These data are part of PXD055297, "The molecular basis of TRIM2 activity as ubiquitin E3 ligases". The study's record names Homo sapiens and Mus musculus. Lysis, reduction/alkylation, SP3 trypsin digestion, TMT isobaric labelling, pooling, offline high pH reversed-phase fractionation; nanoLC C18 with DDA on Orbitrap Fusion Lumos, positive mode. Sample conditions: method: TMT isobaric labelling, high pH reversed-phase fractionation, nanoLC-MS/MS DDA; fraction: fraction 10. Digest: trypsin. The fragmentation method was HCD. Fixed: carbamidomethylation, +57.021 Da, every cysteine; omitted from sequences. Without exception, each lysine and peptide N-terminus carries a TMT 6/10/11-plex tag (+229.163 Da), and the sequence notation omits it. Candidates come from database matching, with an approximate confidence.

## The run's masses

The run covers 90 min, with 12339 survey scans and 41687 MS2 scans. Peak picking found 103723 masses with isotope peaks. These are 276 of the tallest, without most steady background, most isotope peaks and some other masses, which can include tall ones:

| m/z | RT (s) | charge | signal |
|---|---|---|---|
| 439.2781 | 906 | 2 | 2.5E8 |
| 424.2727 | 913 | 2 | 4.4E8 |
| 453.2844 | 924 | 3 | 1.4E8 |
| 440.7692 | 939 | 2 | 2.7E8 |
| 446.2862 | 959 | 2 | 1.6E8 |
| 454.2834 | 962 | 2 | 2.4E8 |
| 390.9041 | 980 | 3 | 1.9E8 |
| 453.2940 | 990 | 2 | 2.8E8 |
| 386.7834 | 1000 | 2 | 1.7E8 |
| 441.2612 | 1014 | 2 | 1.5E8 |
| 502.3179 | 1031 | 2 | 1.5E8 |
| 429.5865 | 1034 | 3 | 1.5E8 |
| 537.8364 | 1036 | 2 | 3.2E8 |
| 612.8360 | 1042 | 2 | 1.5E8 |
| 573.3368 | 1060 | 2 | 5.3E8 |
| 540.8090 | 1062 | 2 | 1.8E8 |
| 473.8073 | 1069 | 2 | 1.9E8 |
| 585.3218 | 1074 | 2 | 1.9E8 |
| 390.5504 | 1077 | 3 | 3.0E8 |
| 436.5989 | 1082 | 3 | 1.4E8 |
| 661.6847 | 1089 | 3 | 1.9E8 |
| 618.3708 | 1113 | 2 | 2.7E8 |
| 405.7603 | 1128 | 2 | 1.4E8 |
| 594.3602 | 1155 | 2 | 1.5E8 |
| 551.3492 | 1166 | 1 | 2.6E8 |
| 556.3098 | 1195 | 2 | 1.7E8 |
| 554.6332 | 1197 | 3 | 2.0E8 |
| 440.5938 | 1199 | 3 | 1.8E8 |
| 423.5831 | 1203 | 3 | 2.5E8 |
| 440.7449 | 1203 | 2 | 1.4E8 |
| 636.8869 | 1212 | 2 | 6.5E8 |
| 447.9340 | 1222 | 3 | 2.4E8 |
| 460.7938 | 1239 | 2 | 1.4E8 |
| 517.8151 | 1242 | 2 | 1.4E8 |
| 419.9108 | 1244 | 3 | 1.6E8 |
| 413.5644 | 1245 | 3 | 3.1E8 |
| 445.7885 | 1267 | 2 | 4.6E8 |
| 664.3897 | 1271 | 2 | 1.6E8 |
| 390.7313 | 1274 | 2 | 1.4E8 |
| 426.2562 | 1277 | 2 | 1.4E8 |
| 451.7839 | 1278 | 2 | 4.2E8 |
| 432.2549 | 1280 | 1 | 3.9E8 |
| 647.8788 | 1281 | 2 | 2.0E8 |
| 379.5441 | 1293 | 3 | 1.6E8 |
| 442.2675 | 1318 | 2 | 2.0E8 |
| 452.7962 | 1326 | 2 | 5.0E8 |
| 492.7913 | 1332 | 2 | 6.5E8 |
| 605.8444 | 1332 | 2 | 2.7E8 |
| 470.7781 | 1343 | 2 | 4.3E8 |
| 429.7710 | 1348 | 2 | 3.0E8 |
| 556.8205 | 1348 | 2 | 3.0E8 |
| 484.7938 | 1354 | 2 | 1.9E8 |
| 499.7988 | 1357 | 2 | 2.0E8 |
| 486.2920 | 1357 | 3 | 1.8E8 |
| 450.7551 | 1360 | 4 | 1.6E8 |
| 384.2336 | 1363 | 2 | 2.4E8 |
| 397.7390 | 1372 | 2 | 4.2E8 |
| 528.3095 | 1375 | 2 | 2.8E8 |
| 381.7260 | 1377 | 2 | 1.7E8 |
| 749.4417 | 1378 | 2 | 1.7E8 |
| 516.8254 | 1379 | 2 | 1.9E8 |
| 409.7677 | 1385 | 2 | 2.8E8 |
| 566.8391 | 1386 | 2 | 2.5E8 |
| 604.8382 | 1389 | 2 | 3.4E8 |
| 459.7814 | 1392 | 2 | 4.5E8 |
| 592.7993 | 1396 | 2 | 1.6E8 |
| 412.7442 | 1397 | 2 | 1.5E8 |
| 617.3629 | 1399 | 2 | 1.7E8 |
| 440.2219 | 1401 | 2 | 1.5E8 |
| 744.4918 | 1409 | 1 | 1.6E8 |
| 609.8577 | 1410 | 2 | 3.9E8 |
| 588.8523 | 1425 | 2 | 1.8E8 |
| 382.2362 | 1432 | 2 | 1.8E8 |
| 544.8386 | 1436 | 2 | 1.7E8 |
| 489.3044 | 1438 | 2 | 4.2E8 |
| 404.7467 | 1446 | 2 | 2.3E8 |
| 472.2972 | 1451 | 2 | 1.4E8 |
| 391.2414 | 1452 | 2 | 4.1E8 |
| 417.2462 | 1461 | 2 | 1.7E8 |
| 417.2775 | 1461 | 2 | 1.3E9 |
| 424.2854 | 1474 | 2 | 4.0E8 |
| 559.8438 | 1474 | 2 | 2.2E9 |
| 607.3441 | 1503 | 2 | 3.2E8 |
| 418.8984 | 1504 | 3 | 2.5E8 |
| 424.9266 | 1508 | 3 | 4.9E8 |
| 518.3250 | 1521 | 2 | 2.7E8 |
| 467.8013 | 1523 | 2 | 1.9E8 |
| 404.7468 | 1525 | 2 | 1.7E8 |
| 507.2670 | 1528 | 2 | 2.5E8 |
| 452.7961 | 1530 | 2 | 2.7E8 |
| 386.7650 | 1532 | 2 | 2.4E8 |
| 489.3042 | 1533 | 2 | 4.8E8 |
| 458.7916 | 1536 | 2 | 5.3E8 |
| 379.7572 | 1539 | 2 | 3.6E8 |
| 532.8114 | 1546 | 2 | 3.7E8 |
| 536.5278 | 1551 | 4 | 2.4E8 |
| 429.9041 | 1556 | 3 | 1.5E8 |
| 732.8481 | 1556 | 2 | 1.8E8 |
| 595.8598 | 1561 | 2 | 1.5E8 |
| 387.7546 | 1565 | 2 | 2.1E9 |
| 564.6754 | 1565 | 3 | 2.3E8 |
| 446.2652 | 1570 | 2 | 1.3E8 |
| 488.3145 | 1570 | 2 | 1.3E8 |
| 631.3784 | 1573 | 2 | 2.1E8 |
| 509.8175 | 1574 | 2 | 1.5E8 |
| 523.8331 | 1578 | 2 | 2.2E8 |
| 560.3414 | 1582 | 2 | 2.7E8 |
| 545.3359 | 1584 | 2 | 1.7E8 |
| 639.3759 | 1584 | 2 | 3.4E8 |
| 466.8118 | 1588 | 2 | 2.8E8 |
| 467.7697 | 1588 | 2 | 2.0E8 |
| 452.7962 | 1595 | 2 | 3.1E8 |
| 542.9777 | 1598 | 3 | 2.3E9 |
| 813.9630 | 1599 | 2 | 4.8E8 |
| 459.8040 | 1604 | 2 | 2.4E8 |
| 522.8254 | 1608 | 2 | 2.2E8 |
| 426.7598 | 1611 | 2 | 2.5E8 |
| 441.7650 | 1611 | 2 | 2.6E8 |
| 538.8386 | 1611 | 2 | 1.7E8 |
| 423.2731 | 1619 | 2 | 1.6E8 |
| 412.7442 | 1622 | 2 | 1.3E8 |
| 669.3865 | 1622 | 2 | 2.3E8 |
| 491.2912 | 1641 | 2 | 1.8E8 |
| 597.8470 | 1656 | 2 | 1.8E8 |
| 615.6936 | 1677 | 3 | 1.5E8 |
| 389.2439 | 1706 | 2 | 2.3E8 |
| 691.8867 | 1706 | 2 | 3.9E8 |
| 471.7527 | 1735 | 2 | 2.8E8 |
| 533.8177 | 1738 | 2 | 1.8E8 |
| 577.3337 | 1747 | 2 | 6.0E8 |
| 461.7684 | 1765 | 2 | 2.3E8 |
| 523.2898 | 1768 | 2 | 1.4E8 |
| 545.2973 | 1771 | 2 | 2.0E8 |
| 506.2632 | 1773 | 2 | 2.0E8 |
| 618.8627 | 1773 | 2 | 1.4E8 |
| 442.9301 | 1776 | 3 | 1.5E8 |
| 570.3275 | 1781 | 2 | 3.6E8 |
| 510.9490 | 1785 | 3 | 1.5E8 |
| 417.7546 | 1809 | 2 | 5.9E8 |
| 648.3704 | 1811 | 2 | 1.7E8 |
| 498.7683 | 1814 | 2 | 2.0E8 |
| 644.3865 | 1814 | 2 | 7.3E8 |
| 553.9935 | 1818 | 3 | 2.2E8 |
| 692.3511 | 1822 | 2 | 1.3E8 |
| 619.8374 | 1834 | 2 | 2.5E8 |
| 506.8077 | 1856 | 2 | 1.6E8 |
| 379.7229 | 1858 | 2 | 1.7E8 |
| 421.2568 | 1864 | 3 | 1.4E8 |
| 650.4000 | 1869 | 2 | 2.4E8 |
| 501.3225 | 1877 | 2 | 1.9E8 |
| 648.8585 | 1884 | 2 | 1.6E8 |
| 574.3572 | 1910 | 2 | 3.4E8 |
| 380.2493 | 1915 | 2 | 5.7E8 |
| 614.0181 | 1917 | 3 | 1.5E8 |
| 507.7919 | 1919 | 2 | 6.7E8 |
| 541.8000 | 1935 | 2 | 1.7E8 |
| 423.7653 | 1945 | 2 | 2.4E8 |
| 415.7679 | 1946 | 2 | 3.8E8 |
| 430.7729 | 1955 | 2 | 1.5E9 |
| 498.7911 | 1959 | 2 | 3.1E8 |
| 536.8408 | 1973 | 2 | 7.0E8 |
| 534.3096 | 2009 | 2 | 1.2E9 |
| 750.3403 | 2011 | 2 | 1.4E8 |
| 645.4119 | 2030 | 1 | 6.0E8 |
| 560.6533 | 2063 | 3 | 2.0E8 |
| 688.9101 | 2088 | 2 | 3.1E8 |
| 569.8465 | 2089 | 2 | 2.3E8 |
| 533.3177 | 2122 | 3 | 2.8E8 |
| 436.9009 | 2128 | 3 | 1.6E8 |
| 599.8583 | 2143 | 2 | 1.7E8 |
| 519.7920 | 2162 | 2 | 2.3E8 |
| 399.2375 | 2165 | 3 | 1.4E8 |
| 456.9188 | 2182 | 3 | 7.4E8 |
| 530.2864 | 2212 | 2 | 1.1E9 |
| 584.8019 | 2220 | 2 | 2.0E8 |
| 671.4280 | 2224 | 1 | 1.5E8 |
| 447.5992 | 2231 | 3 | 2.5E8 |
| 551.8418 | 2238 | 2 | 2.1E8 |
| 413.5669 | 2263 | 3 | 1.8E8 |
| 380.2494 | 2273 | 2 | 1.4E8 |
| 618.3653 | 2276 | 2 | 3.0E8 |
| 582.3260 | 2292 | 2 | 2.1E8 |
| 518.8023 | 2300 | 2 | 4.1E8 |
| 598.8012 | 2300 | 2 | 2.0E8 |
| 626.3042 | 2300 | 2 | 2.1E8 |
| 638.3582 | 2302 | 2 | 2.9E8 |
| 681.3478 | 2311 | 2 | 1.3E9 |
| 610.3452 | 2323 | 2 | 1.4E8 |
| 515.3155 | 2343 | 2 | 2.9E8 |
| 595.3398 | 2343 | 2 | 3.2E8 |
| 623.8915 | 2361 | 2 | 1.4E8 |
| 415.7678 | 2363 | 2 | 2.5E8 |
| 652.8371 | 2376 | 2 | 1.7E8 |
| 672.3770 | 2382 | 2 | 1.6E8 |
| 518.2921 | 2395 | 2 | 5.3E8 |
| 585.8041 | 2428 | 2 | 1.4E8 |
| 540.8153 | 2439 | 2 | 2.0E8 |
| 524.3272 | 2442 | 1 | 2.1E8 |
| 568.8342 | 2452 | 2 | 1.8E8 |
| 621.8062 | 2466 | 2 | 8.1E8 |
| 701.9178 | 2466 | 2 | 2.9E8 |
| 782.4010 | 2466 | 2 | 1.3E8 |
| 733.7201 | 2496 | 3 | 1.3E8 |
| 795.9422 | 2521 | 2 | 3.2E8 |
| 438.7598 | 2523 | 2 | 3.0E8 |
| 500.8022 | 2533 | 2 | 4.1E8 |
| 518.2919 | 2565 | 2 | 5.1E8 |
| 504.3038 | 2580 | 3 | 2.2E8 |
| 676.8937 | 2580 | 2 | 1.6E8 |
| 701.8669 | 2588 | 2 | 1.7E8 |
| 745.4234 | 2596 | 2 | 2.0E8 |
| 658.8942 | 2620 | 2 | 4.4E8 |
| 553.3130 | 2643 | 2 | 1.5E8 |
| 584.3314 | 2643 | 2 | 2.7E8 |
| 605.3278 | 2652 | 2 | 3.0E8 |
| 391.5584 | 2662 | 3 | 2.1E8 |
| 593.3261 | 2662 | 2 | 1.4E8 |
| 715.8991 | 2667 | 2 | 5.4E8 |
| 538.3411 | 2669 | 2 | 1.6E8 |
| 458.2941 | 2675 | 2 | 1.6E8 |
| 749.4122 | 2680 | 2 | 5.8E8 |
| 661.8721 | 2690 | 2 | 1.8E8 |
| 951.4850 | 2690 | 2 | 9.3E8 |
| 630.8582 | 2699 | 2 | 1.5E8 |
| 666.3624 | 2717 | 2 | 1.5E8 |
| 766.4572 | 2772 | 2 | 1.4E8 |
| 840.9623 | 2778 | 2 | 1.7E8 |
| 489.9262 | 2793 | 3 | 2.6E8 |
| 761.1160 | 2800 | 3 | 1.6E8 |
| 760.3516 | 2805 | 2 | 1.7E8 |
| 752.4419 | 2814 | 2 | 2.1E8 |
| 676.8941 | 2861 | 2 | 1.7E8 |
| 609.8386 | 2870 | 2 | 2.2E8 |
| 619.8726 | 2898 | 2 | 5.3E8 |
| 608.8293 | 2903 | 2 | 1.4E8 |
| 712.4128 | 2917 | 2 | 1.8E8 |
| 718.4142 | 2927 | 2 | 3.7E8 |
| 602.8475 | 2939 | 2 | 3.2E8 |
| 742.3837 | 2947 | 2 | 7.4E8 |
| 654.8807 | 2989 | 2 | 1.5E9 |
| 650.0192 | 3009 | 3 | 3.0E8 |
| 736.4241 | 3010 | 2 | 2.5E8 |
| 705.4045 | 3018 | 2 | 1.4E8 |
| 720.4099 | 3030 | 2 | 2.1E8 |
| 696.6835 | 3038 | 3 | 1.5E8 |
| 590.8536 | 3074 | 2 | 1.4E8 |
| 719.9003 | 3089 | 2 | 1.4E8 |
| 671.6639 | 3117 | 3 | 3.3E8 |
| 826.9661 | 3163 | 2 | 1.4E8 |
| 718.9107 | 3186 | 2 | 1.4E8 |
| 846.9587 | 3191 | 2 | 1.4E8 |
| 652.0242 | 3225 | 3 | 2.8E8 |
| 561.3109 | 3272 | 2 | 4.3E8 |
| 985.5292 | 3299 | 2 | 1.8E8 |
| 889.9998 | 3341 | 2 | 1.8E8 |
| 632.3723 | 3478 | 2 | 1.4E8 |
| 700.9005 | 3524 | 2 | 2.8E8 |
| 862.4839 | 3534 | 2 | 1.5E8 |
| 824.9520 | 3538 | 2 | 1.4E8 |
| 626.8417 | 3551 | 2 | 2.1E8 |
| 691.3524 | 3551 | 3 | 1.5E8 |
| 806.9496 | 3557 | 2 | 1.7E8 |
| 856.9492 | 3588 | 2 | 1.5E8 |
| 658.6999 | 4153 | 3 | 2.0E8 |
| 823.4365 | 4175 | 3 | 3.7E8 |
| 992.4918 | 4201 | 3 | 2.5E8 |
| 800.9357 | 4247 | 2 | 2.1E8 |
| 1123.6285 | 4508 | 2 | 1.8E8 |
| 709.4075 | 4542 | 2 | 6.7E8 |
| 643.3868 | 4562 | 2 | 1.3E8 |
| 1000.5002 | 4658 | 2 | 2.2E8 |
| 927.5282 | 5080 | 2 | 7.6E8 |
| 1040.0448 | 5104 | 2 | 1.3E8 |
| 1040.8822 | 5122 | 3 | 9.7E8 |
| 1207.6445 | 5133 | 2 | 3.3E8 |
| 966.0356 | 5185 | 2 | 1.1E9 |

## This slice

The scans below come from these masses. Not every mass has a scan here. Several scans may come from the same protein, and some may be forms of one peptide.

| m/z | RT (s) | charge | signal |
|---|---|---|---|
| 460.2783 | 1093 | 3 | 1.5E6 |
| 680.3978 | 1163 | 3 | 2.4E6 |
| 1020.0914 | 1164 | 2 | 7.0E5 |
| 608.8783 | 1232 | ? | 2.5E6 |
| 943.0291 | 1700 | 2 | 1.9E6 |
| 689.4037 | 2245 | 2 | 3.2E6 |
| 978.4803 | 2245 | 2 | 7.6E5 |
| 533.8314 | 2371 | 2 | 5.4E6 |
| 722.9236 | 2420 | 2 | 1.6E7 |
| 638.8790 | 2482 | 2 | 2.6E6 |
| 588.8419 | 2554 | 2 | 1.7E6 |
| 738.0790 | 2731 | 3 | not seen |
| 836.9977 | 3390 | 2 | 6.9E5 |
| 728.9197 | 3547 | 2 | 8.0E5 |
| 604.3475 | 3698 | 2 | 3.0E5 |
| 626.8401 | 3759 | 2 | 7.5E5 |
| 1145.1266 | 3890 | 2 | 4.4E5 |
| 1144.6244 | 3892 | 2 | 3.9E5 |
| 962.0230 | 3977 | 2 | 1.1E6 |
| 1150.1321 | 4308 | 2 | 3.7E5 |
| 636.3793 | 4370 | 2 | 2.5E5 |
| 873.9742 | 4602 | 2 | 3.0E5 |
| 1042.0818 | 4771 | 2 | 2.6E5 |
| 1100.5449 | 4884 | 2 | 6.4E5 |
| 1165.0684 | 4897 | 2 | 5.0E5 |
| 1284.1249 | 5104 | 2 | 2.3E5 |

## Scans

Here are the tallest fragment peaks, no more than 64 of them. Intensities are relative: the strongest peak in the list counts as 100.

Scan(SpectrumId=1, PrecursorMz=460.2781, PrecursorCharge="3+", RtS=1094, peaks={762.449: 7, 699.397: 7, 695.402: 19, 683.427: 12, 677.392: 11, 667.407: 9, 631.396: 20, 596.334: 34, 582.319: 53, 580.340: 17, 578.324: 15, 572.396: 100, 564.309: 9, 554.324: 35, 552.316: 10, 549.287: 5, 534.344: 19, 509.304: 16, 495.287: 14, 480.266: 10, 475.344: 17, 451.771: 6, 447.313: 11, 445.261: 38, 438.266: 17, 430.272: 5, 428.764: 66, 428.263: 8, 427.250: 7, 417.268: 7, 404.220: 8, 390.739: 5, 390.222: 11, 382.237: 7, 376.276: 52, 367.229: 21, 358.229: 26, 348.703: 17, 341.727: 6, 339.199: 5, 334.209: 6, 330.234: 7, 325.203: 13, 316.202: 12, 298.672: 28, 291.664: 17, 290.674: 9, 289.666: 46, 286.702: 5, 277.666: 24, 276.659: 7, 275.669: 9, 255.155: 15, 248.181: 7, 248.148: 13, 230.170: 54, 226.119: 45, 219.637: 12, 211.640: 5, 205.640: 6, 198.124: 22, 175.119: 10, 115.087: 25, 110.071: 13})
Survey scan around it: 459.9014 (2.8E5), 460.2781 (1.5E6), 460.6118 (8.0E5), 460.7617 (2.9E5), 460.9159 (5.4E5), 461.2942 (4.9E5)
Best match: QSHPQPVK (confidence 99%)
From: Zinc finger protein 513 (Znf513, Q6PD29)
Marked peaks:
  110.071 H immonium
  230.170 whole tag
  286.702 y3++
  291.664 b3++
  330.234 a1
  358.229 b1
  376.276 y1
  404.220 b5++
  417.268 a2
  427.250 b2-H2O
  445.261 b2
  475.344 y2
  554.324 a3
  564.309 b3-H2O
  572.396 y3
  582.319 b3
  683.427 y4-NH3

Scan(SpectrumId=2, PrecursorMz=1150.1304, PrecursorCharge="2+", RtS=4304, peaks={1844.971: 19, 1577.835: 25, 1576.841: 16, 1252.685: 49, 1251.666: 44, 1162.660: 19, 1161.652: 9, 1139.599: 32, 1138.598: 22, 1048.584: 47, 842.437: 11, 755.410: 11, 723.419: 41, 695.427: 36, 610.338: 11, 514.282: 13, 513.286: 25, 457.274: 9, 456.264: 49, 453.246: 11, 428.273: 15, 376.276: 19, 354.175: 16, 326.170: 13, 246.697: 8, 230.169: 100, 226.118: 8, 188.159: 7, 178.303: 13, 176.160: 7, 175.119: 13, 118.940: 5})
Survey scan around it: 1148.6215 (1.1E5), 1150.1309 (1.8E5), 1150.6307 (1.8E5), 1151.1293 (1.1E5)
Best match: PEGPLPLDIPQASPQQVQR (confidence 99%)
From: 2-hydroxyacyl-CoA lyase 2 (Ilvbl, Q8BU33)
Marked peaks:
  175.119 y1
  226.118 int. PQ
  230.169 whole tag
  326.170 int. PLD
  354.175 int. PQQ
  428.273 a2
  453.246 int. PQQV
  456.264 b2
  513.286 b3
  610.338 b4
  695.427 a5
  723.419 b5
  755.410 y6
  842.437 y7
  1048.584 b8
  1138.598 y10
  1161.652 b9
  1251.666 y11
  1576.841 y14
  1577.835 y14 iso1

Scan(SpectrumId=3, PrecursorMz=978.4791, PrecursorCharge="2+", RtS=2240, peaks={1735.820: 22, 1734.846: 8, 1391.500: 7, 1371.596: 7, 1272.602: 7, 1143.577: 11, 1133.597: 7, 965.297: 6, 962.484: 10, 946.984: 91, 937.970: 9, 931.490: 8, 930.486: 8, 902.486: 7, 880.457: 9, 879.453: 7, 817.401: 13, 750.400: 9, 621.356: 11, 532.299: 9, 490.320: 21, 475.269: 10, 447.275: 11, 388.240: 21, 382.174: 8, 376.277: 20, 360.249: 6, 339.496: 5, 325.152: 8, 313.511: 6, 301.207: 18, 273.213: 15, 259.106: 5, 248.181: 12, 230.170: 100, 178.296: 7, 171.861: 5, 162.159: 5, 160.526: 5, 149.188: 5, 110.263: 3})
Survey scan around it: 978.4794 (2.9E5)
Best match: ASSGGGGGGLM(ox)EEMNK (confidence 99%)
From: Ena/VASP-like protein (Evl, P70429)
Marked peaks:
  230.170 whole tag
  259.106 int. SGGG
  273.213 a1
  301.207 b1
  360.249 a2
  376.277 y1
  388.240 b2
  447.275 a3
  475.269 b3
  490.320 y2
  532.299 b4
  621.356 y3
  750.400 y4
  817.401 b9
  879.453 y5
  902.486 a10
  930.486 b10
  931.490 b10 iso1
  962.484 y6-CH4SO

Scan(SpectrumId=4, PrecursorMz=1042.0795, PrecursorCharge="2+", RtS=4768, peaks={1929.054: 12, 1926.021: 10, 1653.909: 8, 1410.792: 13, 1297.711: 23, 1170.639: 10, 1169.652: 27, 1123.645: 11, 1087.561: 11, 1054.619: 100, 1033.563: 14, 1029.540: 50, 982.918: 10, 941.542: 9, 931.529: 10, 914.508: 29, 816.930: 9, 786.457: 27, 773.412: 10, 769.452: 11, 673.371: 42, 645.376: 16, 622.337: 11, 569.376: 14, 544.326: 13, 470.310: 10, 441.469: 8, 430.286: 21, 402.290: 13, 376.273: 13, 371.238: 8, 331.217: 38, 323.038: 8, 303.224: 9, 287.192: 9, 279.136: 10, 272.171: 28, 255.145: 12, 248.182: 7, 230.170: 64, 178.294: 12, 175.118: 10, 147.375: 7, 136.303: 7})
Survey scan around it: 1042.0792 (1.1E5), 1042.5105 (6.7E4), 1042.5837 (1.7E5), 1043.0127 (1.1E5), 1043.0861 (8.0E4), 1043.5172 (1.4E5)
Best match: TVNELQN(deam)LTAAEVVVPR (confidence 99%)
From: Insulin-like growth factor 2 mRNA-binding protein 1 (Igf2bp1, O88477)
Marked peaks:
  175.118 y1
  230.170 whole tag
  255.145 y2-NH3
  272.171 y2
  303.224 a1
  331.217 b1
  371.238 y3
  402.290 a2
  430.286 b2
  470.310 y4
  544.326 b3
  569.376 y5
  645.376 a4
  673.371 b4
  769.452 y7
  786.457 b5
  914.508 b6
  941.542 y9
  1029.540 b7
  1033.563 prec-NH3++
  1054.619 y10
  1169.652 y11
  1297.711 y12
  1410.792 y13

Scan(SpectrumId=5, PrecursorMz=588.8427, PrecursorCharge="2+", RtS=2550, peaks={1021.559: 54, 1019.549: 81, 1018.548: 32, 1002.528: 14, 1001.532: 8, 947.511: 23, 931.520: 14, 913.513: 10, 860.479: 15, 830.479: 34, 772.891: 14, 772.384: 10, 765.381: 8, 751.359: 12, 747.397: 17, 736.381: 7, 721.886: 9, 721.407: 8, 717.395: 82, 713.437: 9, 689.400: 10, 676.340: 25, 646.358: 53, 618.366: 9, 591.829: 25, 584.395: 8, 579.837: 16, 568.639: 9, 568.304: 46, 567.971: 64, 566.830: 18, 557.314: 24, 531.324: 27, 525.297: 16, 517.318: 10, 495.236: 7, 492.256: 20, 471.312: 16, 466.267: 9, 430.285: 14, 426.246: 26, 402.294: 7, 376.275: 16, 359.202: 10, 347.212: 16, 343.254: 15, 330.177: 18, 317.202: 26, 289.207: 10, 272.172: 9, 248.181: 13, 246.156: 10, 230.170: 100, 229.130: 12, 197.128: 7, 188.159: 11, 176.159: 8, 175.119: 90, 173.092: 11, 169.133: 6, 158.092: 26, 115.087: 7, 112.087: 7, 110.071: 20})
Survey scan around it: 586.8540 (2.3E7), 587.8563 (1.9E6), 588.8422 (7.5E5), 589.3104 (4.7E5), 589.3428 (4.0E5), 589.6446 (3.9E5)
Best match: SLSEAITAR (confidence 99%)
From: Unconventional myosin-IXb (Myo9b, Q9QY06)
Marked peaks:
  112.087 R-NH3 immonium
  158.092 y1-NH3
  175.119 y1
  229.130 y2-NH3
  230.170 whole tag
  246.156 y2
  289.207 a1
  317.202 b1
  330.177 y3-NH3
  402.294 a2
  430.285 b2
  517.318 b3
  531.324 y5
  579.837 prec-H2O++
  618.366 a4
  646.358 b4
  689.400 a5
  717.395 b5
  747.397 y7
  830.479 b6
  860.479 y8
  913.513 b7-H2O
  931.520 b7

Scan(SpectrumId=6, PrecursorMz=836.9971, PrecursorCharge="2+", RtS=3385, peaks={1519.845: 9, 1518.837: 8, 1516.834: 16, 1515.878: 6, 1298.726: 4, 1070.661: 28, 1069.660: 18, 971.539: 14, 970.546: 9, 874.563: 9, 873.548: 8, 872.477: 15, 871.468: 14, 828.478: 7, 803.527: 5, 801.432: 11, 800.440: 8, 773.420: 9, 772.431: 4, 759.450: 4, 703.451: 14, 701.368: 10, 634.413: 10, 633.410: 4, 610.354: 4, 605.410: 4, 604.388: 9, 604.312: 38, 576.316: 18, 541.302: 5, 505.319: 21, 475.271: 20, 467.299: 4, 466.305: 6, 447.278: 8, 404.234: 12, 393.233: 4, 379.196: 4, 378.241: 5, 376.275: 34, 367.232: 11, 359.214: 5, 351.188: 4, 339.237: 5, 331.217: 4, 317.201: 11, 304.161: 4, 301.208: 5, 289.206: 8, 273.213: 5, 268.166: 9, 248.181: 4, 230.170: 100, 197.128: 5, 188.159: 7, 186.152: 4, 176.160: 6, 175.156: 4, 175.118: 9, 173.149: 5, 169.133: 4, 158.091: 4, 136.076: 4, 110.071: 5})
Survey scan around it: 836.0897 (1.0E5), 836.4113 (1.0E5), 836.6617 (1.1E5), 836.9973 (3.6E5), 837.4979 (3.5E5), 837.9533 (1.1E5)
Best match: SSAEPVAVVVEK (confidence 99%)
From: Poly(A) polymerase gamma (Papolg, Q6PCL9)
Marked peaks:
  230.170 whole tag
  268.166 int. PVA
  289.206 a1
  317.201 b1
  367.232 int. PVAV
  376.275 y1
  404.234 b2
  447.278 a3
  466.305 int. PVAVV
  475.271 b3
  505.319 y2
  576.316 a4
  604.312 b4
  604.388 y3
  701.368 b5
  703.451 y4
  800.440 b6
  828.478 prec-NH3++
  871.468 b7
  873.548 y6
  970.546 b8

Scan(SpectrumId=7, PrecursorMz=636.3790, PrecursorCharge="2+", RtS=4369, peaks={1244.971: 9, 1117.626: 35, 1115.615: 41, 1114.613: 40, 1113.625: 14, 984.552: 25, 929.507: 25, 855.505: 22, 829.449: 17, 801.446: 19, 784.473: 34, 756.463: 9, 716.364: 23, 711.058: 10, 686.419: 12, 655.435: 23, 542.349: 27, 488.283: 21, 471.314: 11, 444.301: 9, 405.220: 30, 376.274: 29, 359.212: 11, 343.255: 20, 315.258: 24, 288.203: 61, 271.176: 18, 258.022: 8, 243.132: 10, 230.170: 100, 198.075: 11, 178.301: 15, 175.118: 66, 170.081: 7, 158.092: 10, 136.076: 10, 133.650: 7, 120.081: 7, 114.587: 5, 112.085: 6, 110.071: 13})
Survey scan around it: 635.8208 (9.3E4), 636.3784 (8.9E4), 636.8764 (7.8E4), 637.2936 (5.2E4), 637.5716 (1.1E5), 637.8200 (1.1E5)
Best match: IQALEAELR (confidence 99%)
From: Kinesin-like protein KIF14 (Kif14, L0N7N1)
Marked peaks:
  112.085 R-NH3 immonium
  158.092 y1-NH3
  175.118 y1
  230.170 whole tag
  243.132 int. LE
  271.176 y2-NH3
  288.203 y2
  315.258 a1
  343.255 b1
  471.314 b2
  488.283 y4
  542.349 b3
  655.435 b4
  784.473 b5
  801.446 y7
  855.505 b6
  929.507 y8
  984.552 b7

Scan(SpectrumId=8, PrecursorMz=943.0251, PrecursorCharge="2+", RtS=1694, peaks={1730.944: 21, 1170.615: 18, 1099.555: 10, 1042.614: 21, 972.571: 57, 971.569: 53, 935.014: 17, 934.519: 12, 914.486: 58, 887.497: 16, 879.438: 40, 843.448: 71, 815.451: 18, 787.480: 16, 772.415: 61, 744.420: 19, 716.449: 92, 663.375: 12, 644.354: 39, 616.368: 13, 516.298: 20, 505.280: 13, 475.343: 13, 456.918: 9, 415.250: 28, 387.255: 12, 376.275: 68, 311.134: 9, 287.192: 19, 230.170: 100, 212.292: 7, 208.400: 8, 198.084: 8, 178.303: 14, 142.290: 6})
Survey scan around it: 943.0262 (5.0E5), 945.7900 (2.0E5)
Best match: GQTQQAAPSAPGSVK (confidence 90%)
From: Protein sidekick-2 (Sdk2, Q6V4S5)
Marked peaks:
  230.170 whole tag
  287.192 b1
  376.275 y1
  387.255 a2
  415.250 b2
  475.343 y2
  516.298 b3
  644.354 b4
  716.449 y5
  744.420 a5
  772.415 b5
  787.480 y6
  815.451 a6
  843.448 b6
  914.486 b7
  934.519 prec-NH3++
  935.014 prec-NH3++ iso1
  971.569 y8
  972.571 y8 iso1
  1042.614 y9

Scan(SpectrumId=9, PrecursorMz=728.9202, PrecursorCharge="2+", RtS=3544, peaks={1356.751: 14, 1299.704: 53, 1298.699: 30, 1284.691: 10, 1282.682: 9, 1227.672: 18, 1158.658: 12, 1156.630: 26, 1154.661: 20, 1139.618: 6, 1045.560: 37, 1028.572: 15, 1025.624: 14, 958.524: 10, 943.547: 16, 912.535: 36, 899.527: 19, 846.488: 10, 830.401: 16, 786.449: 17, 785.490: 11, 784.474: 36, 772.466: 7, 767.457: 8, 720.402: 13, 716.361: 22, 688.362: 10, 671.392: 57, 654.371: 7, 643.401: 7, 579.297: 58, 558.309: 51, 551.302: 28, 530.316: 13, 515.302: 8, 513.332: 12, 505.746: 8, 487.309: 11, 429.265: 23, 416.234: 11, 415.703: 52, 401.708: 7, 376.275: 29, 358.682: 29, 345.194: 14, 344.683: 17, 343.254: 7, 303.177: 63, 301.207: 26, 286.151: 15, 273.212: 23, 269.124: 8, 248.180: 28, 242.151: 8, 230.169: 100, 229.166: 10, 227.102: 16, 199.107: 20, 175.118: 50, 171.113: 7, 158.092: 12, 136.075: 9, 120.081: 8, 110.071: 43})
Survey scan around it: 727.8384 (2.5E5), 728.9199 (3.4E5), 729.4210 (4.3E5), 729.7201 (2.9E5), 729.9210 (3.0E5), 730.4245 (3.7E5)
Best match: AQEILQLEQR (confidence 99%)
From: Endothelin-converting enzyme-like 1 (Ecel1, Q9JMI0)
Marked peaks:
  158.092 y1-NH3
  175.118 y1
  230.169 whole tag
  273.212 a1
  286.151 y2-NH3
  301.207 b1
  303.177 y2
  429.265 b2
  530.316 a3
  558.309 b3
  643.401 a4
  654.371 b4-NH3
  671.392 b4
  720.402 prec-NH3++
  767.457 b5-NH3
  784.474 b5
  786.449 y6
  899.527 y7
  912.535 b6
  1025.624 b7
  1028.572 y8
  1154.661 b8
  1156.630 y9
Likely also present: EGYHNPTISGENLIGLSR [z=3] - b2 416.234, b3 579.297, y7 772.466, b5 830.401, y9 958.524, y10 1045.560, y13 1356.751

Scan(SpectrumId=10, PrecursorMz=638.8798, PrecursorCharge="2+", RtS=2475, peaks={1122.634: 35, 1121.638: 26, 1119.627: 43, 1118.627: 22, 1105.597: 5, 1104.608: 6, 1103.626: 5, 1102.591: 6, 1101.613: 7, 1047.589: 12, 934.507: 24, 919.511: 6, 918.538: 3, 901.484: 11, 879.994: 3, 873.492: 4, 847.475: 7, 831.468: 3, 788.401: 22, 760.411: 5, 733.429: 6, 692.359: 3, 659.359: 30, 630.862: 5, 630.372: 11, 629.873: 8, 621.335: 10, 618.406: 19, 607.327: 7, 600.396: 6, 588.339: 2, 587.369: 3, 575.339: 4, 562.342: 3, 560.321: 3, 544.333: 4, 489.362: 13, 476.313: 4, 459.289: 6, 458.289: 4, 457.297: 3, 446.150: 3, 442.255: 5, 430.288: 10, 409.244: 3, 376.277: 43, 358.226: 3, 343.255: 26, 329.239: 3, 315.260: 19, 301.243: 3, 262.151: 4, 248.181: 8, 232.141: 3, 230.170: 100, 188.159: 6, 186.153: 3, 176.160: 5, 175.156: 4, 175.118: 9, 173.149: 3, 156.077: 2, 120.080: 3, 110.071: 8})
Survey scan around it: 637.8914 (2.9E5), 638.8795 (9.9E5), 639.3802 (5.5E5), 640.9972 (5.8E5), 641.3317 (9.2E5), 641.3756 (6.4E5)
Best match: LSNDEIK (confidence 99%)
From: Disheveled-associated activator of morphogenesis 1 (Daam1, Q8BPM0)
Marked peaks:
  230.170 whole tag
  315.260 a1
  343.255 b1
  376.277 y1
  430.288 b2
  446.150 int. SNDE
  489.362 y2
  544.333 b3
  600.396 y3-H2O
  618.406 y3
  629.873 prec-H2O++
  630.372 prec-NH3++
  659.359 b4
  733.429 y4
  760.411 a5
  788.401 b5
  847.475 y5
  873.492 a6
  901.484 b6
  934.507 y6

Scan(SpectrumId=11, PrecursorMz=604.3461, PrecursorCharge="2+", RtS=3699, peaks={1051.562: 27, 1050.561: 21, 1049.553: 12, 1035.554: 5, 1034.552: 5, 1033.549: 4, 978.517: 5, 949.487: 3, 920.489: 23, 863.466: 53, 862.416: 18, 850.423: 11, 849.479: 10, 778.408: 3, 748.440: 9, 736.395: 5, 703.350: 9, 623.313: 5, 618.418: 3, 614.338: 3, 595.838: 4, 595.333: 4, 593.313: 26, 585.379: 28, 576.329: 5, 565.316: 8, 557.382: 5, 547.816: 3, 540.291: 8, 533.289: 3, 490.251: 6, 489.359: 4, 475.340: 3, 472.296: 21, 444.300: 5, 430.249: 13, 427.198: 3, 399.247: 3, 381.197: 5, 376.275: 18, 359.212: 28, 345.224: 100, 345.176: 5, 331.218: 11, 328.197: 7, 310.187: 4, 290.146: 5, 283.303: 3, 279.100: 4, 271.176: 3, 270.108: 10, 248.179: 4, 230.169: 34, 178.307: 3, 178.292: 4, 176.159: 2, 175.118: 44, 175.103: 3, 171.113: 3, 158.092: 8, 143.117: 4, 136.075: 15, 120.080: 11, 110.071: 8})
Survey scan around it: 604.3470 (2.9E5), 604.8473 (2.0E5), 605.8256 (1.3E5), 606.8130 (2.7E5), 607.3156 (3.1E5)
Best match: ELLYDGLR (confidence 99%)
From: Protein sidekick-2 (Sdk2, Q6V4S5)
Marked peaks:
  136.075 Y immonium
  143.117 int. GL-CO
  158.092 y1-NH3
  171.113 int. GL
  175.118 y1
  230.169 whole tag
  271.176 y2-NH3
  328.197 y3-NH3
  331.218 a1
  345.224 y3
  359.212 b1
  444.300 a2
  472.296 b2
  557.382 a3
  585.379 b3
  595.838 prec-NH3++
  623.313 y5
  736.395 y6
  748.440 b4
  849.479 y7
  863.466 b5
  920.489 b6

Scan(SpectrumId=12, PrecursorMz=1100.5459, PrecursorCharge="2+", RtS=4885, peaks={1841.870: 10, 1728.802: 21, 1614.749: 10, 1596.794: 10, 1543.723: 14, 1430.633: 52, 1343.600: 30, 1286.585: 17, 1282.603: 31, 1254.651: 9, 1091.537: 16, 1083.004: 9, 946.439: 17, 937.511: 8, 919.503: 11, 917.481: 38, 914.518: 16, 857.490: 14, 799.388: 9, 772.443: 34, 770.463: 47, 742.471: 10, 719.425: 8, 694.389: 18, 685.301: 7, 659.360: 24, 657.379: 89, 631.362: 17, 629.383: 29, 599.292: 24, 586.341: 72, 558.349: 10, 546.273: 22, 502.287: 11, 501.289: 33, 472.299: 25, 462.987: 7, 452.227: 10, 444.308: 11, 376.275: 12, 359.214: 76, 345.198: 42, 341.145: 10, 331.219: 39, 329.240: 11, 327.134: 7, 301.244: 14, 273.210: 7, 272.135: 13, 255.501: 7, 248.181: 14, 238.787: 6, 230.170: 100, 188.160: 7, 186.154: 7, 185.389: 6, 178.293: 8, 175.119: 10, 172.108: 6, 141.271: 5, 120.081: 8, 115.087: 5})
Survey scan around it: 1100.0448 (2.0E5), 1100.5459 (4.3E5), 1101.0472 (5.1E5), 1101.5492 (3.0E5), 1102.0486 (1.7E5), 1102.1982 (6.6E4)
Best match: ELNAISGPNEFAEFYNR (confidence 99%)
From: Splicing factor 3A subunit 3 (Sf3a3, Q9D554)
Marked peaks:
  120.081 F immonium
  175.119 y1
  230.170 whole tag
  272.135 y2-NH3
  331.219 a1
  341.145 int. PNE
  359.214 b1
  444.308 a2
  452.227 y3
  472.299 b2
  558.349 a3
  586.341 b3
  599.292 y4
  629.383 a4
  657.379 b4
  742.471 a5
  770.463 b5
  857.490 b6
  914.518 b7
  946.439 y7
  1091.537 prec-H2O++
  1254.651 b10
  1286.585 y10
  1343.600 y11
  1430.633 y12
  1543.723 y13
  1614.749 y14
  1728.802 y15
  1841.870 y16

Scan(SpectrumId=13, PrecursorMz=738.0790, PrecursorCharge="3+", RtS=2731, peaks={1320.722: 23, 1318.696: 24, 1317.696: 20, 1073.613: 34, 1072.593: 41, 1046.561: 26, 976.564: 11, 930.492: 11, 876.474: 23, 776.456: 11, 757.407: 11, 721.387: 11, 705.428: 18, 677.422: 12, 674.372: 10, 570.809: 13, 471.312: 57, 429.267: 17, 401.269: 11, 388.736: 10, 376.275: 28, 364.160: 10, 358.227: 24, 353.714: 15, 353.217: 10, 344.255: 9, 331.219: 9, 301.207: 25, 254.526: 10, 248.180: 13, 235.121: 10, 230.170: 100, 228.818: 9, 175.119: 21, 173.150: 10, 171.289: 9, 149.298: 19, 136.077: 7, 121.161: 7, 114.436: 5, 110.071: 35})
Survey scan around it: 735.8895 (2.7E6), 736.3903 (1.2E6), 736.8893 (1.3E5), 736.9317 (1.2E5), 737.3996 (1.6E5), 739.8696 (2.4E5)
Best match: QLPHAPEHPVATLSTVER via the M+1 peak (confidence 70%)
From: Protein sidekick-2 (Sdk2, Q6V4S5), if the peptide is right
Marked peaks:
  110.071 H immonium
  175.119 y1
  230.170 whole tag
  353.217 b4++
  358.227 b1
  364.160 int. PEH
  388.736 b5++
  471.312 b2
  705.428 b4
  776.456 b5
  876.474 y8
  1072.593 y10
  1318.696 b10-NH3

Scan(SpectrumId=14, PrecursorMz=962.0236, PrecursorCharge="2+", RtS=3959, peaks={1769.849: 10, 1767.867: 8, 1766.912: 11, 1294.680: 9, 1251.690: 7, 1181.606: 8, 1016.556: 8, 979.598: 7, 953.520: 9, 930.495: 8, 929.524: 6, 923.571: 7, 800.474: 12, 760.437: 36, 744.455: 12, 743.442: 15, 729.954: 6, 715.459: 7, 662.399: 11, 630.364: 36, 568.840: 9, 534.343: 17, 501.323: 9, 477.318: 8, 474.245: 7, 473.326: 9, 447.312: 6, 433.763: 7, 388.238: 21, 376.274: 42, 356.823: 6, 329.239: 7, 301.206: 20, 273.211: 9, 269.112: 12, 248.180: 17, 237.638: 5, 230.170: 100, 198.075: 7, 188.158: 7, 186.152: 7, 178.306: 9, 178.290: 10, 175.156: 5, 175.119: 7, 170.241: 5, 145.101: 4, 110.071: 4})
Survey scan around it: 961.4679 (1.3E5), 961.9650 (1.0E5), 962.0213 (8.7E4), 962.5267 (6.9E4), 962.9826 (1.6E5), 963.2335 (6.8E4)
Best match: ASLEIGESFPEGTK (confidence 99%)
From: Unconventional myosin-IXb (Myo9b, Q9QY06)
Marked peaks:
  230.170 whole tag
  273.211 a1
  301.206 b1
  376.274 y1
  388.238 b2
  473.326 a3
  477.318 y2
  501.323 b3
  534.343 y3
  630.364 b4
  743.442 b5
  760.437 y5
  800.474 b6

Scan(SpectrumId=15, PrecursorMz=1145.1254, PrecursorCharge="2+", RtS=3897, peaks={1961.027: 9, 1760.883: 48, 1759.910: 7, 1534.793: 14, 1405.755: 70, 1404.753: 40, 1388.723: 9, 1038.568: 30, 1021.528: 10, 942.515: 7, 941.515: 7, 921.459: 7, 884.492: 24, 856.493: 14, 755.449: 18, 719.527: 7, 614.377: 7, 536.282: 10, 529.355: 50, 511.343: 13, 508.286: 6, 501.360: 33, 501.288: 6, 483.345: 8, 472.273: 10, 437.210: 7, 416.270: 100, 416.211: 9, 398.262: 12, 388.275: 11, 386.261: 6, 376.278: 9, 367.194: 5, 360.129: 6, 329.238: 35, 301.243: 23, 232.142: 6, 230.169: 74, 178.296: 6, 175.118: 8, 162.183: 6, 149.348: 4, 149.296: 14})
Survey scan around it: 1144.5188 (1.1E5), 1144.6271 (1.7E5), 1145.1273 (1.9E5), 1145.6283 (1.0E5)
Best match: VSLPEEPPTAPPQNVIASGR via the M+1 peak (confidence 90%)
From: Protein sidekick-2 (Sdk2, Q6V4S5)
Marked peaks:
  175.118 y1
  230.169 whole tag
  232.142 y2
  301.243 a1
  329.238 b1
  367.194 int. PPTA
  388.275 a2
  398.262 b2-H2O
  416.270 b2
  437.210 int. PPQN
  501.360 a3
  511.343 b3-H2O
  529.355 b3
  536.282 int. PPQNV
  755.449 b5
  856.493 a6
  884.492 b6
  941.515 y9
  942.515 y9 iso1
  1038.568 y10
  1404.753 y14
  1405.755 y14 iso1
  1759.910 y17

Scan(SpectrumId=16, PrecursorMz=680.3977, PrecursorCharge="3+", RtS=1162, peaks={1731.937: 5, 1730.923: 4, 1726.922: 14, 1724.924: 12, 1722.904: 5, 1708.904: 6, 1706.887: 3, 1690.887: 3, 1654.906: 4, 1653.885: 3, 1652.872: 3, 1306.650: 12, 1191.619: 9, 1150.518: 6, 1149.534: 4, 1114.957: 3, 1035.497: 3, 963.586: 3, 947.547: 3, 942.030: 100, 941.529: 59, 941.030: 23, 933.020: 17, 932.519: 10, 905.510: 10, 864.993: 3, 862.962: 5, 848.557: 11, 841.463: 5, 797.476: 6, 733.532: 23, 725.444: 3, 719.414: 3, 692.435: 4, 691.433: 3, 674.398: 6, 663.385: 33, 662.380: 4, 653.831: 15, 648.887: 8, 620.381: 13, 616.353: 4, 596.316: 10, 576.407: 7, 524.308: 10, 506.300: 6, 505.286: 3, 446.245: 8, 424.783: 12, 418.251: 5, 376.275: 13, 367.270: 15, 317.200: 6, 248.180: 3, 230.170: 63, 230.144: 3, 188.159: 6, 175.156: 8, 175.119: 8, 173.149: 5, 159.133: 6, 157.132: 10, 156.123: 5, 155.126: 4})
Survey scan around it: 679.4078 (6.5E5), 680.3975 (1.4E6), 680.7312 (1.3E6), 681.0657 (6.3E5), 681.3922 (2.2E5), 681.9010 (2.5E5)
Best match: SESGKEDDKK (confidence 99%)
From: Translocation protein SEC62 (Sec62, Q8BU14)
Marked peaks:
  230.170 whole tag
  317.200 b1
  367.270 y2++
  376.275 y1
  418.251 a2
  424.783 y3++
  446.245 b2
  505.286 a3
  596.316 b7++
  653.831 b8++
  674.398 prec-H2O+++
  725.444 y6++
  733.532 y2
  797.476 y8++
  848.557 y3
  947.547 b5
  963.586 y4
  1191.619 b7
  1306.650 b8

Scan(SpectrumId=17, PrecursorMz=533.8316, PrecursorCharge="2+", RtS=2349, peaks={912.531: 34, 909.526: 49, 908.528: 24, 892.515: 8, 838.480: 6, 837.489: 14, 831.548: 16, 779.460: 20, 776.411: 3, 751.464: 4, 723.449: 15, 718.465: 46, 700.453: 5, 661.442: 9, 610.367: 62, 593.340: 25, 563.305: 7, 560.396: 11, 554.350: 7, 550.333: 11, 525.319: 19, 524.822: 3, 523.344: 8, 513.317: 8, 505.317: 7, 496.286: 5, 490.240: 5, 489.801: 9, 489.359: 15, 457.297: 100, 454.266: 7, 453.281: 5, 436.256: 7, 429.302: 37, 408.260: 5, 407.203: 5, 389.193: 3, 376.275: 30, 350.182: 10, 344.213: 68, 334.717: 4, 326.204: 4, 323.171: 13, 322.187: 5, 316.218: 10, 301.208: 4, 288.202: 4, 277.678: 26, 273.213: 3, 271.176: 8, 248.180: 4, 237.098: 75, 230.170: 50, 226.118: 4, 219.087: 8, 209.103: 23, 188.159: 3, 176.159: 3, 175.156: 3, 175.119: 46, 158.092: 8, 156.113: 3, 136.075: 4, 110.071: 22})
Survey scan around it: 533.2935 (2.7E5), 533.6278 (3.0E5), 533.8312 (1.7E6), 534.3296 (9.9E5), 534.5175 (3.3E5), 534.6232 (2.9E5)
Best match: NIPPQLR (confidence 95%)
From: Insulin-like growth factor 2 mRNA-binding protein 1 (Igf2bp1, O88477)
Marked peaks:
  158.092 y1-NH3
  175.119 y1
  226.118 int. PQ
  230.170 whole tag
  271.176 y2-NH3
  288.202 y2
  316.218 a1
  323.171 int. PPQ
  344.213 b1
  429.302 a2
  436.256 int. IPPQ
  457.297 b2
  496.286 y4-NH3
  513.317 y4
  524.822 prec-H2O++
  525.319 prec-NH3++
  554.350 b3
  593.340 y5-NH3
  610.367 y5
  723.449 y6
  751.464 a5
  779.460 b5

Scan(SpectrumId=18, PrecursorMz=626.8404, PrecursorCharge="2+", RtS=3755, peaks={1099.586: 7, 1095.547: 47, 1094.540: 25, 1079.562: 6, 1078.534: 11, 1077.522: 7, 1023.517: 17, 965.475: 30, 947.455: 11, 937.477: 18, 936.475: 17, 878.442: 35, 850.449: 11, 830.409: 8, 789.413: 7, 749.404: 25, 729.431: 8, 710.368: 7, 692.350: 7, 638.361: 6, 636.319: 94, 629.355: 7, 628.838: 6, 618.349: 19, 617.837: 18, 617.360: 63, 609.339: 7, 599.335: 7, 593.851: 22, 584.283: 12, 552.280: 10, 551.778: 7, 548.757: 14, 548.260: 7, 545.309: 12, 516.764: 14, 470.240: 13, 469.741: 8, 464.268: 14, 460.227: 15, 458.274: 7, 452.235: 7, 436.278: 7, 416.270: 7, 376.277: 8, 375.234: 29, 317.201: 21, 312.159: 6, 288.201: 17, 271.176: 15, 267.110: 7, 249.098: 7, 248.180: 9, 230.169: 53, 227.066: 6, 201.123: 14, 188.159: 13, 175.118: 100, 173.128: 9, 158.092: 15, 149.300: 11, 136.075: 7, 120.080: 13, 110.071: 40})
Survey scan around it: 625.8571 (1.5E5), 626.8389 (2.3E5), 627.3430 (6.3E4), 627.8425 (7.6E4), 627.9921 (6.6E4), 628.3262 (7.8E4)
Best match: SFGDLESLR (confidence 99%)
From: Leucine-rich repeat and fibronectin type-III domain-containing protein 4 (Lrfn4, Q80XU8)
Marked peaks:
  120.080 F immonium
  158.092 y1-NH3
  173.128 int. SL-CO
  175.118 y1
  201.123 int. SL
  230.169 whole tag
  271.176 y2-NH3
  288.201 y2
  317.201 b1
  375.234 y3
  436.278 a2
  460.227 y8-NH3++
  464.268 b2
  617.360 y5
  617.837 prec-H2O++
  636.319 b4
  749.404 b5
  789.413 y7
  850.449 a6
  878.442 b6
  936.475 y8
  937.477 a7
  965.475 b7

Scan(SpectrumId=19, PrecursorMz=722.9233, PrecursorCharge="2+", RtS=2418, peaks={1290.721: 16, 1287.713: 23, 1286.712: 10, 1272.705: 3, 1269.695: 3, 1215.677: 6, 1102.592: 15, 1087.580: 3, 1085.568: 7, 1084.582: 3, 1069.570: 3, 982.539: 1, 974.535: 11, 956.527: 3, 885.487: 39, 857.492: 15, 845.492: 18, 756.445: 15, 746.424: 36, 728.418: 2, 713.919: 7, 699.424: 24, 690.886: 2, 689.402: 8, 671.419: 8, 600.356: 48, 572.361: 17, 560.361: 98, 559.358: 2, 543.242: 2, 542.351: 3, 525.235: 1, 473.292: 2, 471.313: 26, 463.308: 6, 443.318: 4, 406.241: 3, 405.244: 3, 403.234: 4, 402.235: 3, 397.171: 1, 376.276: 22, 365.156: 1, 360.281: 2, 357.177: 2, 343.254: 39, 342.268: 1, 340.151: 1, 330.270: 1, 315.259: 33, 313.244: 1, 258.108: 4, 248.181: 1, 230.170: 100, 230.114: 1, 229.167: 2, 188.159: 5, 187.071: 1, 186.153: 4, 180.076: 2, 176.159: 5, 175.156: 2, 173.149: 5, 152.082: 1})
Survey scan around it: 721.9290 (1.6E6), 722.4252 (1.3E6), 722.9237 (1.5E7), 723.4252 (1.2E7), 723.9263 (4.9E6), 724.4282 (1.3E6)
Best match: IQEVGEPSK (confidence 99%)
From: Translocation protein SEC62 (Sec62, Q8BU14)
Marked peaks:
  187.071 int. GE
  230.114 int. QE-CO
  230.170 whole tag
  258.108 int. QE
  315.259 a1
  343.254 b1
  357.177 int. QEV
  376.276 y1
  443.318 a2
  463.308 y2
  471.313 b2
  542.351 y3-H2O
  560.361 y3
  572.361 a3
  600.356 b3
  689.402 y4
  699.424 b4
  713.919 prec-H2O++
  728.418 y5-H2O
  746.424 y5
  756.445 b5
  845.492 y6
  857.492 a6
  885.487 b6
  956.527 y7-H2O
  974.535 y7
  982.539 b7
  1069.570 b8
  1084.582 y8-H2O
  1085.568 y8-NH3
  1102.592 y8

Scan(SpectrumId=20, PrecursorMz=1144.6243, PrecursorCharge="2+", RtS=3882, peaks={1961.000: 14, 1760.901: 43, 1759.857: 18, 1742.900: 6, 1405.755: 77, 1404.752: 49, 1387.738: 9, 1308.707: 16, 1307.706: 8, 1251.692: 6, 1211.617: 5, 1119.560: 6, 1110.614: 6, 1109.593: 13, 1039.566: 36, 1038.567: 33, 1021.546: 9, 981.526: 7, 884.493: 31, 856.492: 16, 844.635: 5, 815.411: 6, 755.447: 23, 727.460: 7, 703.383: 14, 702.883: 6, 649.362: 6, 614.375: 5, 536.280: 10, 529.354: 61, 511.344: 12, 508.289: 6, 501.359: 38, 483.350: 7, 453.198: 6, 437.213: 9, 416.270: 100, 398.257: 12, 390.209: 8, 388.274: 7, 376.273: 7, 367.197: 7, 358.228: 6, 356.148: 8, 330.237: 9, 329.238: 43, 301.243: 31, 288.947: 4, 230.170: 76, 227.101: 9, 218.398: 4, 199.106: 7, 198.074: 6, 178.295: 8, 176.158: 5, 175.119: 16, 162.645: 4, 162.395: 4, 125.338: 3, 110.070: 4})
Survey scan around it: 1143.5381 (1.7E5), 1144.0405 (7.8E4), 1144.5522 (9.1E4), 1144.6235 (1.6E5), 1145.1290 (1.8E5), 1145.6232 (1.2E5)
Best match: VSLPEEPPTAPPQNVIASGR (confidence 99%)
From: Protein sidekick-2 (Sdk2, Q6V4S5)
Marked peaks:
  175.119 y1
  199.106 int. PT
  227.101 int. PE
  230.170 whole tag
  301.243 a1
  329.238 b1
  356.148 int. PEE
  367.197 int. PPTA
  388.274 a2
  390.209 y4
  398.257 b2-H2O
  416.270 b2
  437.213 int. PPQN
  453.198 int. PEEP
  501.359 a3
  511.344 b3-H2O
  529.354 b3
  536.280 int. PPQNV
  649.362 int. PPQNVI
  702.883 y14++
  755.447 b5
  856.492 a6
  884.493 b6
  1021.546 y10-NH3
  1038.567 y10
  1039.566 y10 iso1
  1307.706 y13
  1387.738 y14-NH3
  1404.752 y14
  1405.755 y14 iso1

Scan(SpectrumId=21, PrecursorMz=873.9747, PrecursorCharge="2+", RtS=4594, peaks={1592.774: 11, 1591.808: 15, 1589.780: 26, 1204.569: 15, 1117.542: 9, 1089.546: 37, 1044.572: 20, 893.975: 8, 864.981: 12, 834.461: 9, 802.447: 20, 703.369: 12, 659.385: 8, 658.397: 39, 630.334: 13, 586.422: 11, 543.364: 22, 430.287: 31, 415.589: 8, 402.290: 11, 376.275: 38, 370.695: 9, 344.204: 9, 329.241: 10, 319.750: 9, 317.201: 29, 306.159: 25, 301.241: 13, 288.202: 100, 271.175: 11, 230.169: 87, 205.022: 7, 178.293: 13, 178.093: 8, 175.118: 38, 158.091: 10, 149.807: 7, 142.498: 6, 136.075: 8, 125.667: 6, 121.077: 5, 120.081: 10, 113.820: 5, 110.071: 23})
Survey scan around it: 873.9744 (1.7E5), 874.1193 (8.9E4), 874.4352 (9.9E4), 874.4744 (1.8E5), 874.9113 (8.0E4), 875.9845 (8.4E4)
Best match: SLLDSGLETAQDLR (confidence 99%)
From: Kinesin-like protein KIF14 (Kif14, L0N7N1)
Marked peaks:
  158.091 y1-NH3
  175.118 y1
  230.169 whole tag
  271.175 y2-NH3
  288.202 y2
  317.201 b1
  402.290 a2
  430.287 b2
  543.364 b3
  658.397 b4
  703.369 y6
  802.447 b6
  1044.572 b8
  1089.546 y10
  1204.569 y11

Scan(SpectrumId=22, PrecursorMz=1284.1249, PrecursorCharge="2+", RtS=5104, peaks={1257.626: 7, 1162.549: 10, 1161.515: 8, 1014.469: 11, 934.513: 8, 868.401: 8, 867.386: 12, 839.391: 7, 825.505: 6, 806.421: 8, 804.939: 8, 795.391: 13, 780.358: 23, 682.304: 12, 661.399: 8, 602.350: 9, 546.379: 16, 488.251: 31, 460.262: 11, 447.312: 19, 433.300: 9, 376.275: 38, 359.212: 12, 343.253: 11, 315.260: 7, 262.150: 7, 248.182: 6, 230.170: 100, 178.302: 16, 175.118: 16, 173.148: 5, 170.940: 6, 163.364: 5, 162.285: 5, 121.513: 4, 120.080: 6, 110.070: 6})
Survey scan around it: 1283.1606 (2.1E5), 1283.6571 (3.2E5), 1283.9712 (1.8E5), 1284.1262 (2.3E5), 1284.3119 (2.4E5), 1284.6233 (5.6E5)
Best match: EEYESFFEGQSASWDVAK (confidence 99%)
From: Receptor-type tyrosine-protein phosphatase kappa (PTPRK, Q15262, Homo sapiens)
Marked peaks:
  120.080 F immonium
  230.170 whole tag
  359.212 b1
  376.275 y1
  447.312 y2
  460.262 a2
  488.251 b2
  546.379 y3
  661.399 y4
  780.358 b4
  839.391 a5
  867.386 b5
  934.513 y6
  1014.469 b6
  1161.515 b7

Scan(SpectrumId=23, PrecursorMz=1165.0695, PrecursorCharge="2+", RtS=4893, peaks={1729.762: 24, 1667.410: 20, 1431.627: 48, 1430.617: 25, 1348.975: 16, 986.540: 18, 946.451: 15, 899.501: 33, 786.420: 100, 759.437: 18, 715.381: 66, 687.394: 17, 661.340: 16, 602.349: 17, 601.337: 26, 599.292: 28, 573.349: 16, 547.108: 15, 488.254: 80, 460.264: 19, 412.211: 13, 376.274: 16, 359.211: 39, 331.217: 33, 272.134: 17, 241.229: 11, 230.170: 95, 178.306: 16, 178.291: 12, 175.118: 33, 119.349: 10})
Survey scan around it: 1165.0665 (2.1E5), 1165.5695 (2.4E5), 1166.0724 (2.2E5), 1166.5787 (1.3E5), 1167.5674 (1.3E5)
Against scan 12, the neutral mass is about 129.05 Da heavier. Shared peaks include scan 12's b1, y1, y4 and y12. Shifted by that mass: scan 12's b2 to 601.337 (b3 here), b3 to 715.381 (b4 here), b4 to 786.420 (b5 here), b5 to 899.501 (b6 here), b6 to 986.540 (b7 here).
Best match: EELNAISGPNEFAEFYNR (confidence 99%)
From: Splicing factor 3A subunit 3 (Sf3a3, Q9D554)
Marked peaks:
  175.118 y1
  230.170 whole tag
  272.134 y2-NH3
  331.217 a1
  359.211 b1
  488.254 b2
  599.292 y4
  601.337 b3
  715.381 b4
  786.420 b5
  899.501 b6
  986.540 b7
  1430.617 y12

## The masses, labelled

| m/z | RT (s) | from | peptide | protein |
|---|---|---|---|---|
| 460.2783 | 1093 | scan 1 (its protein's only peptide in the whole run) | QSHPQPVK | Znf513 (rests on one peptide) |
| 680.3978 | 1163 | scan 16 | SESGKEDDKK | Sec62 |
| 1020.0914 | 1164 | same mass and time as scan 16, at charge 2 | SESGKEDDKK | Sec62 |
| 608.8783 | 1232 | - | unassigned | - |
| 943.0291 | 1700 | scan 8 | GQTQQAAPSAPGSVK | Sdk2 |
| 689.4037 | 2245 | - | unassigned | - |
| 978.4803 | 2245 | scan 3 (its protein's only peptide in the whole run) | ASSGGGGGGLM(ox)EEMNK | Evl (rests on one peptide) |
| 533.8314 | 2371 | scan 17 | NIPPQLR | Igf2bp1 |
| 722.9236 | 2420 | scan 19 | IQEVGEPSK | Sec62 |
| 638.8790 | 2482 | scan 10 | LSNDEIK | Daam1 |
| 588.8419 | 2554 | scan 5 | SLSEAITAR | Myo9b |
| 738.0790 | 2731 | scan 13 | QLPHAPEHPVATLSTVER via the M+1 peak (uncertain) | Sdk2, if the peptide is right |
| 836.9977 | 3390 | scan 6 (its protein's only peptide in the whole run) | SSAEPVAVVVEK | Papolg (rests on one peptide) |
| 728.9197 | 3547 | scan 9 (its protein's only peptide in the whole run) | AQEILQLEQR | Ecel1 (rests on one peptide) |
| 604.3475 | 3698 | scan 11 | ELLYDGLR | Sdk2 |
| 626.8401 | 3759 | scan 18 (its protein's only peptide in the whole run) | SFGDLESLR | Lrfn4 (rests on one peptide) |
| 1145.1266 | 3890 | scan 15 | VSLPEEPPTAPPQNVIASGR via the M+1 peak | Sdk2 |
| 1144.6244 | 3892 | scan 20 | VSLPEEPPTAPPQNVIASGR | Sdk2 |
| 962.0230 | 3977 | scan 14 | ASLEIGESFPEGTK | Myo9b |
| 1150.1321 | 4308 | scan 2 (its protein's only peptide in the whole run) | PEGPLPLDIPQASPQQVQR | Ilvbl (rests on one peptide) |
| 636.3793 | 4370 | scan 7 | IQALEAELR | Kif14 |
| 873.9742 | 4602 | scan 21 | SLLDSGLETAQDLR | Kif14 |
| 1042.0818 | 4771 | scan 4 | TVNELQN(deam)LTAAEVVVPR | Igf2bp1 |
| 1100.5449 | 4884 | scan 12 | ELNAISGPNEFAEFYNR | Sf3a3 |
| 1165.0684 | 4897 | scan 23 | EELNAISGPNEFAEFYNR | Sf3a3 |
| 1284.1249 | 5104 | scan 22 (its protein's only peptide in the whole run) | EEYESFFEGQSASWDVAK | PTPRK (rests on one peptide) |

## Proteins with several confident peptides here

- Scans 4 and 17: 2 peptides of Insulin-like growth factor 2 mRNA-binding protein 1 (Igf2bp1, O88477). These scans cover residues 87-93 and 509-525 of its 577 residues.
- Scans 5 and 14: 2 peptides of Unconventional myosin-IXb (Myo9b, Q9QY06). These scans cover residues 470-478 and 1174-1187 of its 2114 residues.
- Scans 7 and 21: 2 peptides of Kinesin-like protein KIF14 (Kif14, L0N7N1). These scans cover residues 1016-1024 and 1458-1471 of its 1674 residues.
- Scans 8, 11, 15 and 20: 3 peptides of Protein sidekick-2 (Sdk2, Q6V4S5). These scans cover residues 687-706, 1547-1554 and 1721-1735 of its 2176 residues. Scan 13 may belong here too.
- Scans 12 and 23: 2 peptides of Splicing factor 3A subunit 3 (Sf3a3, Q9D554). These scans cover residues 70-87 of its 501 residues.
- Scans 16 and 19: 2 peptides of Translocation protein SEC62 (Sec62, Q8BU14). These scans cover residues 11-19 and 115-124 of its 398 residues.